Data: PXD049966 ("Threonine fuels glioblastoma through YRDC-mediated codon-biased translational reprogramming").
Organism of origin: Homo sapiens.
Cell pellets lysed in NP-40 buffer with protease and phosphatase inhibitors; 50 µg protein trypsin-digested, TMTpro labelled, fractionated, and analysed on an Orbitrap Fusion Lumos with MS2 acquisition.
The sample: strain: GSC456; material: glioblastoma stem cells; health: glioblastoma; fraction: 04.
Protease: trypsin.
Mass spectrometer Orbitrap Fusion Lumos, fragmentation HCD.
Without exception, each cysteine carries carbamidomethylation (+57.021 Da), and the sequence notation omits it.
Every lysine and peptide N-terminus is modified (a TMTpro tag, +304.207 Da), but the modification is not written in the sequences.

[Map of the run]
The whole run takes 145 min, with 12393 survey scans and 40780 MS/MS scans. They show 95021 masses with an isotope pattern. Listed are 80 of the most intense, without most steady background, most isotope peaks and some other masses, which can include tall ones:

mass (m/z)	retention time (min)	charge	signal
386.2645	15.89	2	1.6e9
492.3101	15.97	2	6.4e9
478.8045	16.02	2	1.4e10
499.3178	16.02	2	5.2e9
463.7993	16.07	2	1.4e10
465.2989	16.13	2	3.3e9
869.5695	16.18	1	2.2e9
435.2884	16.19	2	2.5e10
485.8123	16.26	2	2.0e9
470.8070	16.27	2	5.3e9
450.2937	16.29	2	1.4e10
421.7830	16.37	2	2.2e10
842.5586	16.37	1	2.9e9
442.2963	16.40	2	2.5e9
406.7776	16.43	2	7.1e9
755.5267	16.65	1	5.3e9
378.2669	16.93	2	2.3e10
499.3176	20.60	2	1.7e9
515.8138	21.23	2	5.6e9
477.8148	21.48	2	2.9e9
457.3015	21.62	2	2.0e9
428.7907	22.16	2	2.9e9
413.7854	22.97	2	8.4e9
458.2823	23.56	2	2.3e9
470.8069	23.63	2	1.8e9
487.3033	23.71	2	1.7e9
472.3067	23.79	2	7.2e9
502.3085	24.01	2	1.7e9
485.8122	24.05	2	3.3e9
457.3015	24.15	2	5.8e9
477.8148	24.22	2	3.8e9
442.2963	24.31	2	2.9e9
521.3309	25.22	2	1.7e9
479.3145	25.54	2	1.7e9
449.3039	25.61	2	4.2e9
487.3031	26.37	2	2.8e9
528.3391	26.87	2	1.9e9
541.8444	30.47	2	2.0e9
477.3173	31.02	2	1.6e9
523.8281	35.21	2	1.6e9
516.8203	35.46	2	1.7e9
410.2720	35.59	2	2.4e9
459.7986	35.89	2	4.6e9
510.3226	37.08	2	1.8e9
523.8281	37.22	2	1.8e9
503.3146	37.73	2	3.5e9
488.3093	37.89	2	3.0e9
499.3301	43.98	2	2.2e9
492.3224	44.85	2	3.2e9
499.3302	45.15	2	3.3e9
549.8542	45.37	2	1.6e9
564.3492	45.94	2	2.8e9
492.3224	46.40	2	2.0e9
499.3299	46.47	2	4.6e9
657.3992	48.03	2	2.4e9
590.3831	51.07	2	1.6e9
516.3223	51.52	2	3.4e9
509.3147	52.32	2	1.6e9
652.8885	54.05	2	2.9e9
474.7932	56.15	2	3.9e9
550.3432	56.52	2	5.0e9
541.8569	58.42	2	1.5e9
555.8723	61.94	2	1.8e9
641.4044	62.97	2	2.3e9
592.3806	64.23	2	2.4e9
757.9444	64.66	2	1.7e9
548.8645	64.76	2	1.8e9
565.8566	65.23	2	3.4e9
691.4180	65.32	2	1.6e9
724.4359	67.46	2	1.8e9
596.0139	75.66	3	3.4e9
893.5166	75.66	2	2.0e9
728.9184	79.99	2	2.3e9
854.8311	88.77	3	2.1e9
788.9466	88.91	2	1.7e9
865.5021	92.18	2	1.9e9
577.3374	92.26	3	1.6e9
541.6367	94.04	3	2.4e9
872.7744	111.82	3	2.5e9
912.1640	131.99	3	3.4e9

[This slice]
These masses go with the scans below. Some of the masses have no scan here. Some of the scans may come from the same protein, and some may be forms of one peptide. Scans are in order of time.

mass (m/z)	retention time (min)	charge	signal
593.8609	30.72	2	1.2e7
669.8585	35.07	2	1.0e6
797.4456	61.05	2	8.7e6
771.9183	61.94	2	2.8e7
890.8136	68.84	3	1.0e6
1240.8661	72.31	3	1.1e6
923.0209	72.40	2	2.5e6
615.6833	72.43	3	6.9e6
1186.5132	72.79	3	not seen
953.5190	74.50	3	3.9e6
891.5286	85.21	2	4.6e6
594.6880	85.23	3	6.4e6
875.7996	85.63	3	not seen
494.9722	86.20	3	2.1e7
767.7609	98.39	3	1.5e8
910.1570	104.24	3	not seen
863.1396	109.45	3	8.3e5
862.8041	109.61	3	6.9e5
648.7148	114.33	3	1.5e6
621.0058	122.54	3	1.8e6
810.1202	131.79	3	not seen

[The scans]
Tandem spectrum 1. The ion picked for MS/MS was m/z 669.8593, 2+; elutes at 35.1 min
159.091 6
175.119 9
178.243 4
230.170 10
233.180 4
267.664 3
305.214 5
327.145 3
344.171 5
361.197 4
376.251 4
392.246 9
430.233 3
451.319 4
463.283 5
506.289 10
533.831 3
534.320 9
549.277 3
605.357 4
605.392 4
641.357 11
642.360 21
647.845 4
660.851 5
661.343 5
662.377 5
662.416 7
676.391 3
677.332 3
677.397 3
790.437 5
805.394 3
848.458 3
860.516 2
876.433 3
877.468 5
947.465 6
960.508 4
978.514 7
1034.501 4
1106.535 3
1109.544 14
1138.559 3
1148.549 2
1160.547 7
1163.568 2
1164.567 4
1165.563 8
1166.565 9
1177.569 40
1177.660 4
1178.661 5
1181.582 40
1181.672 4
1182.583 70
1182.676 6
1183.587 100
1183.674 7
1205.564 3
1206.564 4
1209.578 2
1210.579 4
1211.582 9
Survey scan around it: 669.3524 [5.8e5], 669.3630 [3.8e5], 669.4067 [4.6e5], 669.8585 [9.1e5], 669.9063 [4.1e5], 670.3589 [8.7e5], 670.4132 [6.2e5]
Best hit: SAAQQSTWR (confident, 99%)
Fragment ions:
- imm. W, 159.091
- y1, 175.119
- whole tag, 305.214
- y2-NH3, 344.171
- y2, 361.197
- b1, 392.246
- b2, 463.283
- b3, 534.320
- y4, 549.277
- precursor-H2O++, 660.851
- precursor-NH3++, 661.343
- b4, 662.377
- y5, 677.332
- b5, 790.437
- y6, 805.394
- y7, 876.433
- b6, 877.468
- y8, 947.465
- b7-H2O, 960.508
- b7, 978.514

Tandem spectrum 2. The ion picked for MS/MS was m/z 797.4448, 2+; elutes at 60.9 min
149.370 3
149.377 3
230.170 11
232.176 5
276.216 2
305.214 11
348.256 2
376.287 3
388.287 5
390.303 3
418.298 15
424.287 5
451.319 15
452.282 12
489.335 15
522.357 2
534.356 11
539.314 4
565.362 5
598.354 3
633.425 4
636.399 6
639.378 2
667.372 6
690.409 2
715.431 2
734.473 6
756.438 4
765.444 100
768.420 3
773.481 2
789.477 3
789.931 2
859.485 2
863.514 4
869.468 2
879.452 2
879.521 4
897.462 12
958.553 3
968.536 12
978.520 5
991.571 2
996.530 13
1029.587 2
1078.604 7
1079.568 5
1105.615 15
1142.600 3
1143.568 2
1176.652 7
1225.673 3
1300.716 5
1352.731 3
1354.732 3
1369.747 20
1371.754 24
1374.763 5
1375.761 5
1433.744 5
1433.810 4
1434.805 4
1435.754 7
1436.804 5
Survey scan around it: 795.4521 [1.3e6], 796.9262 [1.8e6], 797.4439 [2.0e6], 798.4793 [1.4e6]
Best hit: FSQETVM[Oxidation]K (confident, 99%)
Fragment ions:
- whole tag, 305.214
- a1, 424.287
- y1, 451.319
- b1, 452.282
- y2-CH4SO, 534.356
- b2, 539.314
- y2, 598.354
- y3-CH4SO, 633.425
- a3, 639.378
- b3, 667.372
- y4-CH4SO, 734.473
- precursor-CH4SO++, 765.444
- y5-CH4SO, 863.514
- a5, 869.468
- b5-H2O, 879.452
- b5, 897.462
- a6, 968.536
- b6-H2O, 978.520
- y6-CH4SO, 991.571
- b6, 996.530
- y7-CH4SO, 1078.604
- b7-CH4SO, 1079.568
- y7, 1142.600
- b7, 1143.568

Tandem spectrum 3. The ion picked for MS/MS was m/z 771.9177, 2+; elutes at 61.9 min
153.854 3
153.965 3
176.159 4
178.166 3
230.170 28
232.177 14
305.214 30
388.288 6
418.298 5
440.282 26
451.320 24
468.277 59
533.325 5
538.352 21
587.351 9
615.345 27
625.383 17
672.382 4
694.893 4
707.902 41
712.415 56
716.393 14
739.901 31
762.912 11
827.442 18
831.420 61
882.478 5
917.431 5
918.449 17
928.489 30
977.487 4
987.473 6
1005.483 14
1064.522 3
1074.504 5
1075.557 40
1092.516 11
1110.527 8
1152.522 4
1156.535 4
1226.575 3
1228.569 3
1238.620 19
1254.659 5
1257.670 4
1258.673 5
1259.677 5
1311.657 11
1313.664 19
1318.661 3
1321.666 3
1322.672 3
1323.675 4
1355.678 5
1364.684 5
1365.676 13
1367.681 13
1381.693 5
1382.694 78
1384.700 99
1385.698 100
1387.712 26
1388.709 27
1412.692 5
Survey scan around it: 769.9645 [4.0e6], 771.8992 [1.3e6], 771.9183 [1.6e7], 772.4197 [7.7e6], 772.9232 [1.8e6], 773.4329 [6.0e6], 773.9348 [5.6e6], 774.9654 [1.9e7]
Best hit: YFTDSSSK (confident, 99%)
Fragment ions:
- whole tag, 305.214
- a1, 440.282
- y1, 451.320
- b1, 468.277
- y2, 538.352
- a2, 587.351
- b2, 615.345
- y3, 625.383
- y4, 712.415
- b3, 716.393
- precursor-H2O++, 762.912
- y5, 827.442
- b4, 831.420
- b5, 918.449
- y6, 928.489
- a6, 977.487
- b6-H2O, 987.473
- b6, 1005.483
- a7, 1064.522
- b7-H2O, 1074.504
- y7, 1075.557
- b7, 1092.516

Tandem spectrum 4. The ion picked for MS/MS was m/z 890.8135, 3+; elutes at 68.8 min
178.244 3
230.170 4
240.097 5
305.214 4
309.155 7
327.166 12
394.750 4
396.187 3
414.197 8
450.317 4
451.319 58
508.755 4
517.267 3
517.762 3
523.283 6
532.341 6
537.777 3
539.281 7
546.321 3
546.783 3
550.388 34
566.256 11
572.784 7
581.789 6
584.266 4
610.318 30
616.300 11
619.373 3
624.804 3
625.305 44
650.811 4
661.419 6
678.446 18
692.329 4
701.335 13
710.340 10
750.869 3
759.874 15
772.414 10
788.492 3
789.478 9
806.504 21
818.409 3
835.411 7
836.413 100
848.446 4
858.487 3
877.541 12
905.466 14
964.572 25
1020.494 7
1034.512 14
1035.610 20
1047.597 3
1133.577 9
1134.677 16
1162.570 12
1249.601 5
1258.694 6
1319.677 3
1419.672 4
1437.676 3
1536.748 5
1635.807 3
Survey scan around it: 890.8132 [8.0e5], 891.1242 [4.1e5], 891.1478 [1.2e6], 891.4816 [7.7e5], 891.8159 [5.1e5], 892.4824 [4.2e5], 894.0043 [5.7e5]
Best hit: SM[Oxidation]APEPTQSSTVVASAQQVK (confident, 99%)
Fragment ions:
- whole tag, 305.214
- int(PTQ-H2O), 309.155
- int(PTQ), 327.166
- int(PTQS), 414.197
- y1, 451.319
- b2, 539.281
- b3-CH4SO, 546.321
- y2, 550.388
- b3, 610.318
- y3-NH3, 661.419
- y3, 678.446
- b5-CH4SO, 772.414
- y4-H2O, 788.492
- y4-NH3, 789.478
- y4, 806.504
- b5-H2O, 818.409
- b5, 836.413
- y5, 877.541
- y6, 964.572
- b7, 1034.512
- y7, 1035.610
- y8, 1134.677
- b8, 1162.570
- b9, 1249.601
- b11-H2O, 1419.672
- b11, 1437.676
- b12, 1536.748
- b13, 1635.807

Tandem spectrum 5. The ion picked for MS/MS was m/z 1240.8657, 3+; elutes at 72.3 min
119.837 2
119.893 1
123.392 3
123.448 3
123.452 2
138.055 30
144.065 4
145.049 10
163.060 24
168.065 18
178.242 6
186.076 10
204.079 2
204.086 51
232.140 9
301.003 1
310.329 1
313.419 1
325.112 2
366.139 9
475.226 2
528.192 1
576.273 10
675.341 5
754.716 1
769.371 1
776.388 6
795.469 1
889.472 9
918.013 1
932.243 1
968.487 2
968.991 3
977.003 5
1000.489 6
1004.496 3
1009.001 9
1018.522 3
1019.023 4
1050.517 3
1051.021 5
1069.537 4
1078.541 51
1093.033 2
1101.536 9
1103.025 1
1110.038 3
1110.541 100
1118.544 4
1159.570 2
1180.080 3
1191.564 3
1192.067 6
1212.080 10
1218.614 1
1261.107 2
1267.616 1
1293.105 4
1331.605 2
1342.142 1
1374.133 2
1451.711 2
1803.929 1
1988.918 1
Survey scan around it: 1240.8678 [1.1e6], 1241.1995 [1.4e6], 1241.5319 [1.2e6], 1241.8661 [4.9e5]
Best hit: N[Glycan:HexNAc2Hex8]M[Oxidation]SFVNDLTVTQDGR picked at isotope +1 (probable, 90%)
Fragment ions:
- ox HexNAc fragment, 138.055
- ox HexNAc fragment, 144.065
- ox HexNAc-2H2O, 168.065
- ox HexNAc-H2O, 186.076
- ox HexNAc, 204.086
- y2, 232.140
- ox HexHexNAc, 366.139
- y4, 475.226
- ox Hex2HexNAc, 528.192
- y5, 576.273
- y6, 675.341
- y7, 776.388
- y8, 889.472
- y9, 1004.496
- Y0++, 1009.001
- y10, 1118.544
- Y2++, 1212.080
- Y3++, 1293.105
- Y4++, 1374.133
- y13, 1451.711

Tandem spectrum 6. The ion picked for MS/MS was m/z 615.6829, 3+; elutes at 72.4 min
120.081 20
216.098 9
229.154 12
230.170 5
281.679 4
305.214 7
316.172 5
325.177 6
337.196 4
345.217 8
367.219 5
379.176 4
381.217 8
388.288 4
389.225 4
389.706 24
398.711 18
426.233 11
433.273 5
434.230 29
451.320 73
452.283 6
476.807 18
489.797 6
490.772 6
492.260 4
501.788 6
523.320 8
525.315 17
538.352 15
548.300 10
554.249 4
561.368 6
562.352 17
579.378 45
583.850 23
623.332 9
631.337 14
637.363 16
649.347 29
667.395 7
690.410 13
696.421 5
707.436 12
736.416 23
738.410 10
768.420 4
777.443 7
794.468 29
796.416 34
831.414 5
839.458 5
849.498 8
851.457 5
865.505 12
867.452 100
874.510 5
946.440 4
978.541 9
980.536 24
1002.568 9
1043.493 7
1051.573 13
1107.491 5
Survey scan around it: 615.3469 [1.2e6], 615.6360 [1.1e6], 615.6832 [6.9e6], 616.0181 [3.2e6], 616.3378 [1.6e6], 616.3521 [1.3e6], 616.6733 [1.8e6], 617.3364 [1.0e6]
Best hit: QDTFALASQQK (confident, 99%)
Fragment ions:
- imm. F, 120.081
- int(SQ), 216.098
- y2-NH3++, 281.679
- whole tag, 305.214
- y4-NH3++, 389.225
- b1, 433.273
- y1, 451.320
- y6++, 489.797
- y7++, 525.315
- b2, 548.300
- y2-H2O, 561.368
- y2-NH3, 562.352
- y2, 579.378
- b3-H2O, 631.337
- b3, 649.347
- y3-NH3, 690.410
- y3, 707.436
- a4, 768.420
- y4-NH3, 777.443
- y4, 794.468
- b4, 796.416
- a5, 839.458
- y5, 865.505
- b5, 867.452
- b6, 980.536
- b7, 1051.573

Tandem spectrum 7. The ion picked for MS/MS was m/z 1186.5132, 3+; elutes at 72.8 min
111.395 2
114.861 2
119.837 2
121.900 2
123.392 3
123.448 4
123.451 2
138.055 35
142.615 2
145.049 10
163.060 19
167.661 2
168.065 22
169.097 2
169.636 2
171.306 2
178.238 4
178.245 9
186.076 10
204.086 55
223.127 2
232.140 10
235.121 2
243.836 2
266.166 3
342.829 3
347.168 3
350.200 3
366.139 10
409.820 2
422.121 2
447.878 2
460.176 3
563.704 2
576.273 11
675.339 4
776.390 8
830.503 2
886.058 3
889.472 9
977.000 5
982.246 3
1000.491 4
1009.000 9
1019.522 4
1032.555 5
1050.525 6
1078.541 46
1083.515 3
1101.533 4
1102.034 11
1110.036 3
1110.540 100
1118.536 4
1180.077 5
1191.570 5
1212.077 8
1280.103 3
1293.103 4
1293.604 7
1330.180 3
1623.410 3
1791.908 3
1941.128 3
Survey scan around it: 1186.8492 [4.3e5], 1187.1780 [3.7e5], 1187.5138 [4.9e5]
Best hit: N[Glycan:HexNAc2Hex7]M[Oxidation]SFVNDLTVTQDGR (probable, 90%)
Fragment ions:
- ox HexNAc fragment, 138.055
- ox HexNAc-2H2O, 168.065
- ox HexNAc-H2O, 186.076
- ox HexNAc, 204.086
- y2, 232.140
- y3, 347.168
- ox HexHexNAc, 366.139
- y5, 576.273
- y6, 675.339
- y7, 776.390
- y8, 889.472
- Y0++, 1009.000
- y10, 1118.536
- Y2++, 1212.077
- Y3++, 1293.103
- Y3++ iso1, 1293.604

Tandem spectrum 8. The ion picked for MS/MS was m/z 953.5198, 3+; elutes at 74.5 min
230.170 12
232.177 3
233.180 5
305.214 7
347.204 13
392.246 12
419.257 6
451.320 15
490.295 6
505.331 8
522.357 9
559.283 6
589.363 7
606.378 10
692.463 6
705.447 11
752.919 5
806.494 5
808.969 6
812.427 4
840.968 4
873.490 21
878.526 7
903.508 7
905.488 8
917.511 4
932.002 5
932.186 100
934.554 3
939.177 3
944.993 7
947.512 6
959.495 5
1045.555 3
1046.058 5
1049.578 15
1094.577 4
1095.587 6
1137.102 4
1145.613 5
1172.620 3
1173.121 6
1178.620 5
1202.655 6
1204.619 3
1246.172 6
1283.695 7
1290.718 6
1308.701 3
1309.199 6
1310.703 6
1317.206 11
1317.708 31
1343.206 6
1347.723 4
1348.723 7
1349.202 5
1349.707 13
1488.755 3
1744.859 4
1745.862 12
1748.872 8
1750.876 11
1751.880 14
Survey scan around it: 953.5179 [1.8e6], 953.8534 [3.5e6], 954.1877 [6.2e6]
Best hit: SITVTQDEGIRPSTTM[Oxidation]EGLAK (confident, 99%)
Fragment ions:
- whole tag, 305.214
- b1, 392.246
- y1, 451.320
- b2, 505.331
- y2, 522.357
- b3, 606.378
- y4, 692.463
- b4, 705.447
- b11++, 752.919
- b5, 806.494
- y13-CH4SO++, 808.969
- y13++, 840.968
- y14-CH4SO++, 873.490
- y14++, 905.488
- precursor-CH4SO+++, 932.186
- b6, 934.554
- precursor-H2O+++, 947.512
- b7, 1049.578
- b8, 1178.620
- b20++, 1204.619
- y10-CH4SO, 1290.718
- b10, 1348.723

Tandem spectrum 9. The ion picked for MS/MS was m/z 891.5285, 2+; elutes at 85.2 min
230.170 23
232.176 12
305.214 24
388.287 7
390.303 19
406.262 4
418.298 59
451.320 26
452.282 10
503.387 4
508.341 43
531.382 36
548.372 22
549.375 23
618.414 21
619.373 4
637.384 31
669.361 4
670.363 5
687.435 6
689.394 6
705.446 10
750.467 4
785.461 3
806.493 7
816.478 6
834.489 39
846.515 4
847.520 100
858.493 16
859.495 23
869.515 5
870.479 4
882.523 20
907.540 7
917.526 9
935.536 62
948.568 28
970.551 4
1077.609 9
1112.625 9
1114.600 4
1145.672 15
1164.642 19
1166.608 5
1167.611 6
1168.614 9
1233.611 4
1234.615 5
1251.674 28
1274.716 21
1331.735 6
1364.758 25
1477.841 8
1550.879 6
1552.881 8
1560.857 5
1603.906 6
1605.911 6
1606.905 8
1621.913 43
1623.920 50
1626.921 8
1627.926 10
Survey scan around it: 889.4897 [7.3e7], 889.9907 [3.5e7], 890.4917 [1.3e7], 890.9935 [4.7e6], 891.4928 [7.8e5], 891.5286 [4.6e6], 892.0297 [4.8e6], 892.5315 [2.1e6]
Best hit: LLSSETPIEGK (confident, 99%)
Fragment ions:
- whole tag, 305.214
- a1, 390.303
- b1, 418.298
- y1, 451.320
- a2, 503.387
- y2, 508.341
- b2, 531.382
- b3, 618.414
- y3-H2O, 619.373
- y3, 637.384
- b4-H2O, 687.435
- b4, 705.446
- y4, 750.467
- a5, 806.493
- b5-H2O, 816.478
- b5, 834.489
- y5, 847.520
- precursor-H2O++, 882.523
- a6, 907.540
- b6-H2O, 917.526
- b6, 935.536
- y6, 948.568
- y7, 1077.609
- b8, 1145.672
- y8, 1164.642
- y9, 1251.674
- b9, 1274.716
- b10, 1331.735
- y10, 1364.758

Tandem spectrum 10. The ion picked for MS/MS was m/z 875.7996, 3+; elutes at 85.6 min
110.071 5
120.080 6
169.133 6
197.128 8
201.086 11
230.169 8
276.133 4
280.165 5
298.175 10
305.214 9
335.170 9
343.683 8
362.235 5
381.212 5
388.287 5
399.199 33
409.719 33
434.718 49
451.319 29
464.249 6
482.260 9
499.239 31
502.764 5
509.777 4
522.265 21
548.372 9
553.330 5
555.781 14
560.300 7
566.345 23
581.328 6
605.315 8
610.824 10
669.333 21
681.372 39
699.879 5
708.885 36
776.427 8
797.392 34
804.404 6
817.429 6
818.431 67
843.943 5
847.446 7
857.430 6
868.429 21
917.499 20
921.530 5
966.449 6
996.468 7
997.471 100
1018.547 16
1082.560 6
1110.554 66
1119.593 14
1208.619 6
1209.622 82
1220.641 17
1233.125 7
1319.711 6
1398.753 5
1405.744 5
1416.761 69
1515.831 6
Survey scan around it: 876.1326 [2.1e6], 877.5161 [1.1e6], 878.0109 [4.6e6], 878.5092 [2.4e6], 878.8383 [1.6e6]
Best hit: GCFQAEIVPVTTTVHDDK (confident, 99%)
Fragment ions:
- imm. H, 110.071
- imm. F, 120.080
- int(VP-CO), 169.133
- int(VP), 197.128
- int(AE), 201.086
- int(FQ), 276.133
- int(PVT-H2O), 280.165
- int(PVT), 298.175
- whole tag, 305.214
- b1, 362.235
- y4++, 409.719
- y1, 451.319
- y6++, 509.777
- b2, 522.265
- y7++, 560.300
- y2, 566.345
- y8++, 610.824
- b3, 669.333
- y3, 681.372
- y10-H2O++, 699.879
- y10++, 708.885
- b4, 797.392
- y4, 818.431
- b5, 868.429
- y5, 917.499
- b6, 997.471
- y6, 1018.547
- a7, 1082.560
- b7, 1110.554
- y7, 1119.593
- b8, 1209.622
- y8, 1220.641
- y9, 1319.711
- y10-H2O, 1398.753
- b10, 1405.744
- y10, 1416.761
- y11, 1515.831

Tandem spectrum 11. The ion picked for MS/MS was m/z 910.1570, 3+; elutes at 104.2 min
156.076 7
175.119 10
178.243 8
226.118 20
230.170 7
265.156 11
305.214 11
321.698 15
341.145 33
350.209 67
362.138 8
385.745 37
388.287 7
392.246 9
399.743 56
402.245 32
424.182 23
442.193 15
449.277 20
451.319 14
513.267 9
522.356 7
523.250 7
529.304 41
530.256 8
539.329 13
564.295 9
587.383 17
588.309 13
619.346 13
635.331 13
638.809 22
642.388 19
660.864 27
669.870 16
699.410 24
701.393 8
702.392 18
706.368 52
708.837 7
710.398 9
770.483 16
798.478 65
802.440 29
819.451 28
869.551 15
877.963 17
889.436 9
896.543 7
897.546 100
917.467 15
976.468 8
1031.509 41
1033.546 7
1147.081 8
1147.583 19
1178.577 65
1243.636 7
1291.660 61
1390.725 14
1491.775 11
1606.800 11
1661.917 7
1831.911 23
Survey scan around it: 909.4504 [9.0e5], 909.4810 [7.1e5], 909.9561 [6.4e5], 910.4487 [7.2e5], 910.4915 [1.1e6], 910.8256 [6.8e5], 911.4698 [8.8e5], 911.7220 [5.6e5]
Best hit: SHIGVVPQDTVLFNDTIADNIR (confident, 99%)
Fragment ions:
- y1, 175.119
- int(PQ), 226.118
- b2++, 265.156
- whole tag, 305.214
- b3++, 321.698
- int(PQD), 341.145
- b4++, 350.209
- b1, 392.246
- b5++, 399.743
- y3, 402.245
- int(PQDT), 442.193
- b6++, 449.277
- b2, 529.304
- y5, 588.309
- b9++, 619.346
- b3, 642.388
- b10-H2O++, 660.864
- b10++, 669.870
- b4, 699.410
- y6, 701.393
- b11-H2O++, 710.398
- a5, 770.483
- b5, 798.478
- y7, 802.440
- a6, 869.551
- b6, 897.546
- y8, 917.467
- y9, 1031.509
- y10, 1178.577
- y11, 1291.660
- y12, 1390.725
- y13, 1491.775
- y14, 1606.800
- y16, 1831.911
Likely also present: SGDAAIVDM[Oxidation]VPGKPM[Oxidation]CVESFSDYPPLGR (4+, m/z 909.71): y5 539.329, b3 564.295, b4 635.331, y6 702.392, b5 706.368, b6 819.451, b8 1033.546

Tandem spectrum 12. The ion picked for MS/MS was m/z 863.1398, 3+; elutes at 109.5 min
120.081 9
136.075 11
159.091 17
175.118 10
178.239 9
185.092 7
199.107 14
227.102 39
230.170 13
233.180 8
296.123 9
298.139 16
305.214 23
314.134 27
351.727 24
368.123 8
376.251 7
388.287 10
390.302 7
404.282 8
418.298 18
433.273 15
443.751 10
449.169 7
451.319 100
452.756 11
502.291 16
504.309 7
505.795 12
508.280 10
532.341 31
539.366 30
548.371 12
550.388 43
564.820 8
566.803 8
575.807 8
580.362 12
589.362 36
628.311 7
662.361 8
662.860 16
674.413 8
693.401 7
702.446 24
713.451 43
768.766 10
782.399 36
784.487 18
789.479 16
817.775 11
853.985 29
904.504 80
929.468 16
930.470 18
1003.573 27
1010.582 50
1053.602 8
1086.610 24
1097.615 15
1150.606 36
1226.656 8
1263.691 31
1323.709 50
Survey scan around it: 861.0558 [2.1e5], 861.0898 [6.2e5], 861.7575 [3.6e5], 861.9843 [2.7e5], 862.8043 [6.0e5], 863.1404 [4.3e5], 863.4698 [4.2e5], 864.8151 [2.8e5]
Best hit: GAVGLSDVM[Oxidation]IPESPEAYVK picked at isotope +1 (confident, 99%)
Fragment ions:
- imm. Y, 136.075
- int(SP), 185.092
- int(PE-CO), 199.107
- int(PE), 227.102
- int(PES-H2O), 296.123
- int(PEA), 298.139
- whole tag, 305.214
- int(PES), 314.134
- b2, 433.273
- int(SDVM[Oxidation]), 449.169
- y1, 451.319
- y6++, 505.795
- b3, 532.341
- y2, 550.388
- b4, 589.362
- y9++, 662.361
- y9++ iso1, 662.860
- b5, 702.446
- y3, 713.451
- y4, 784.487
- b6, 789.479
- b7, 904.504
- b8, 1003.573
- y6, 1010.582
- b9-CH4SO, 1086.610
- y7, 1097.615
- b9, 1150.606
- y8, 1226.656
- b10, 1263.691
- y9, 1323.709

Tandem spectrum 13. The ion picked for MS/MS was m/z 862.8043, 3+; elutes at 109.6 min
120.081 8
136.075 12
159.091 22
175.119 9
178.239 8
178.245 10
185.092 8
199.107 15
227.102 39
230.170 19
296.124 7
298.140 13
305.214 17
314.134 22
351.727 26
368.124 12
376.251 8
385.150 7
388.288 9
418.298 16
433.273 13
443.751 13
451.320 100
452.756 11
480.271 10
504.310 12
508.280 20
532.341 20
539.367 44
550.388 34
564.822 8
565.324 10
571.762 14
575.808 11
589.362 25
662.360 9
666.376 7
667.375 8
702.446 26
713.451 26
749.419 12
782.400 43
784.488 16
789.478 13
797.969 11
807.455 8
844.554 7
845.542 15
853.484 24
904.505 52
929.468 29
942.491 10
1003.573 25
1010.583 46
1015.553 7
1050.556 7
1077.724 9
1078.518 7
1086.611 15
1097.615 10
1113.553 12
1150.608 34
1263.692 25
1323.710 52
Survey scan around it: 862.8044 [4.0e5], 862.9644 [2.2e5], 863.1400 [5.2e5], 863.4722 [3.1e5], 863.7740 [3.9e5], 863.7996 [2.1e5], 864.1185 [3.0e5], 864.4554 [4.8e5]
Best hit: GAVGLSDVM[Oxidation]IPESPEAYVK (confident, 99%)
Fragment ions:
- imm. Y, 136.075
- int(SP), 185.092
- int(PE-CO), 199.107
- int(PE), 227.102
- int(PES-H2O), 296.124
- int(PEA), 298.140
- whole tag, 305.214
- int(PES), 314.134
- b2, 433.273
- y1, 451.320
- b3, 532.341
- y2, 550.388
- b4, 589.362
- y9++, 662.360
- b5, 702.446
- y3, 713.451
- y4, 784.488
- b6, 789.478
- b7, 904.505
- b8, 1003.573
- y6, 1010.583
- b9-CH4SO, 1086.611
- y7, 1097.615
- b9, 1150.608
- b10, 1263.692
- y9, 1323.710

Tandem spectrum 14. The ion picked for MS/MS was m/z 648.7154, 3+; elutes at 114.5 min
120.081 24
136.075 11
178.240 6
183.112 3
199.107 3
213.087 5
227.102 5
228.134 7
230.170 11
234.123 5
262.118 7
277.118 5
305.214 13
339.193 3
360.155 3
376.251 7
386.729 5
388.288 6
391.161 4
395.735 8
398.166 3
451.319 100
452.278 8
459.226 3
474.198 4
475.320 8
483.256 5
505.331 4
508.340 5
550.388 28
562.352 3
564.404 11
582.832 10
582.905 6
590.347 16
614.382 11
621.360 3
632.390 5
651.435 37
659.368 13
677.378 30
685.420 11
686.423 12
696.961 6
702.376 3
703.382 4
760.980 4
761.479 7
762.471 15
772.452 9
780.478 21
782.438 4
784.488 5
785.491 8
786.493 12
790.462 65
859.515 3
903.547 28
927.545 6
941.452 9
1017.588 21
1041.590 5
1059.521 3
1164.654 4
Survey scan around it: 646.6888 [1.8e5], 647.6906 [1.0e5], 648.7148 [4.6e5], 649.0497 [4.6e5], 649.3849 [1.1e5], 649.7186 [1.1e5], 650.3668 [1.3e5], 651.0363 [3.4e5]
Best hit: AVDSLLNFETVK (confident, 99%)
Fragment ions:
- imm. F, 120.081
- int(LN), 228.134
- int(NF-CO), 234.123
- int(NF), 262.118
- int(FE), 277.118
- whole tag, 305.214
- b1, 376.251
- int(NFE), 391.161
- y1, 451.319
- b2, 475.320
- y2, 550.388
- a3, 562.352
- b3, 590.347
- y3, 651.435
- b4-H2O, 659.368
- b4, 677.378
- y4-H2O, 762.471
- b5-H2O, 772.452
- y4, 780.478
- b5, 790.462
- b6, 903.547
- y5, 927.545
- b7, 1017.588
- y6, 1041.590
- b8, 1164.654

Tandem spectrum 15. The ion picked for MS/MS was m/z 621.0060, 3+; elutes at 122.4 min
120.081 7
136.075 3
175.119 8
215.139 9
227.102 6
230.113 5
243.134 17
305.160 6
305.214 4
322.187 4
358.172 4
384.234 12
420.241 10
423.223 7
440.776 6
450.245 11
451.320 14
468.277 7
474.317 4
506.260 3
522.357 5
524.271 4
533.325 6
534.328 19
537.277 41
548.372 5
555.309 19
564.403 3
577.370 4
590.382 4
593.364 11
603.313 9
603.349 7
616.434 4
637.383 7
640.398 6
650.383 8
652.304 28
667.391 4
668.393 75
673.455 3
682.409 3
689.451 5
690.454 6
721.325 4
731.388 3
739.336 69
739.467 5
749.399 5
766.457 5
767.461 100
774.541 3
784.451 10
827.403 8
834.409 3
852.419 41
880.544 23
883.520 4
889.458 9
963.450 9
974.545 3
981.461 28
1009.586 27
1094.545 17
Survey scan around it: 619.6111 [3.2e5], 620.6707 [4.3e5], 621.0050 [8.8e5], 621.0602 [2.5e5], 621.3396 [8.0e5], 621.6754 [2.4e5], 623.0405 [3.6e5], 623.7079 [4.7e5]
Best hit: YSLVLELSDSGAFR (confident, 99%)
Fragment ions:
- imm. F, 120.081
- imm. Y, 136.075
- y1, 175.119
- int(LE-CO), 215.139
- int(LE), 243.134
- y2-NH3, 305.160
- whole tag, 305.214
- y2, 322.187
- y4, 450.245
- b1, 468.277
- y5, 537.277
- b2, 555.309
- a3, 640.398
- b3-H2O, 650.383
- y6, 652.304
- b3, 668.393
- y7-H2O, 721.325
- y7, 739.336
- a4, 739.467
- b4, 767.461
- y8-H2O, 834.409
- y8, 852.419
- b5, 880.544
- y9-H2O, 963.450
- y9, 981.461
- b6, 1009.586
- y10, 1094.545

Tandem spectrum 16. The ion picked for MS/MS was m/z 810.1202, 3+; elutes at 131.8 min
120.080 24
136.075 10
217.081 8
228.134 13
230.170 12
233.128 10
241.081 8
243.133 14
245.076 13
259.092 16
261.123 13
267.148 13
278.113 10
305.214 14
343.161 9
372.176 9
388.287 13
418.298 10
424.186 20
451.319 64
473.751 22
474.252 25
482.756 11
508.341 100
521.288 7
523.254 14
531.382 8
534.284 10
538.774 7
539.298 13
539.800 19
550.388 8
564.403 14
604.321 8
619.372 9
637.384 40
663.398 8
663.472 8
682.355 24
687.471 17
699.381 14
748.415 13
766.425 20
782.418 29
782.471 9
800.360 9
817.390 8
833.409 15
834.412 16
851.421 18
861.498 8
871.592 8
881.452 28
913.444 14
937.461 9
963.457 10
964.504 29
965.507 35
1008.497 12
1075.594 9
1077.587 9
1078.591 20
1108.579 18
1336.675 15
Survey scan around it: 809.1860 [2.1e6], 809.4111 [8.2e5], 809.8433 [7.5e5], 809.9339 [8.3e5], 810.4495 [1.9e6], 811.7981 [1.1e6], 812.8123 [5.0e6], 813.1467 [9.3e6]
Best hit: DTTPDELLSAVM[Oxidation]TAVLK (probable, 90%)
Fragment ions:
- whole tag, 305.214
- y1, 451.319
- b2, 521.288
- y2, 564.403
- b3-H2O, 604.321
- y3, 663.472
- b5, 834.412
- b6, 963.457

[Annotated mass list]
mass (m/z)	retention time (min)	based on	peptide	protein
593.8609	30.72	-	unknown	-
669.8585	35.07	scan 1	SAAQQSTWR	ABCB6
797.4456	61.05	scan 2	FSQETVM[Oxidation]K	APMAP
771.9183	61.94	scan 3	YFTDSSSK	APMAP
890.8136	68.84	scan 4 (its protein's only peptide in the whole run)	SM[Oxidation]APEPTQSSTVVASAQQVK	BLTP3B (rests on one peptide)
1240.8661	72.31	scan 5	N[Glycan:HexNAc2Hex8]M[Oxidation]SFVNDLTVTQDGR picked at isotope +1	APMAP
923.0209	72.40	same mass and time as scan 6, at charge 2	QDTFALASQQK	ACAA1
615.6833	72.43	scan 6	QDTFALASQQK	ACAA1
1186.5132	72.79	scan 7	N[Glycan:HexNAc2Hex7]M[Oxidation]SFVNDLTVTQDGR	APMAP
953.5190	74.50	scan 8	SITVTQDEGIRPSTTM[Oxidation]EGLAK	ACAA1
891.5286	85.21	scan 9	LLSSETPIEGK	APMAP
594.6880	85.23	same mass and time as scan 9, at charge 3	LLSSETPIEGK	APMAP
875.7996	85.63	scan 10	GCFQAEIVPVTTTVHDDK	ACAA1
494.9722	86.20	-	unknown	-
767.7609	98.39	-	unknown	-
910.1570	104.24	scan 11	SHIGVVPQDTVLFNDTIADNIR	ABCB6
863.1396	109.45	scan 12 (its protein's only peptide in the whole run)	GAVGLSDVM[Oxidation]IPESPEAYVK picked at isotope +1	SYNE1 (or a close relative) (rests on one peptide)
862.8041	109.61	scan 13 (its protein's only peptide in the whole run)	GAVGLSDVM[Oxidation]IPESPEAYVK	SYNE1 (or a close relative) (rests on one peptide)
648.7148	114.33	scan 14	AVDSLLNFETVK	ABCB6
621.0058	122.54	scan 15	YSLVLELSDSGAFR	APMAP
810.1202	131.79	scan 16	DTTPDELLSAVM[Oxidation]TAVLK	ACAA1

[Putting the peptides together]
- Scans 1, 11 and 14: 3 peptides of ATP-binding cassette sub-family B member 6 (ABCB6, Q9NP58). These scans cover residues 232-240, 453-464 and 664-685 of its 842 residues.
- Scans 2, 3, 5, 7, 9 and 15: 5 peptides of Adipocyte plasma membrane-associated protein (APMAP, Q9HDC9). These scans cover residues 185-210, 213-220, 349-356 and 361-374 of its 416 residues.
- Scans 6, 8, 10 and 16: 4 peptides of 3-ketoacyl-CoA thiolase, peroxisomal (ACAA1, P09110). These scans cover residues 58-74, 199-209, 217-234 and 239-259 of its 424 residues.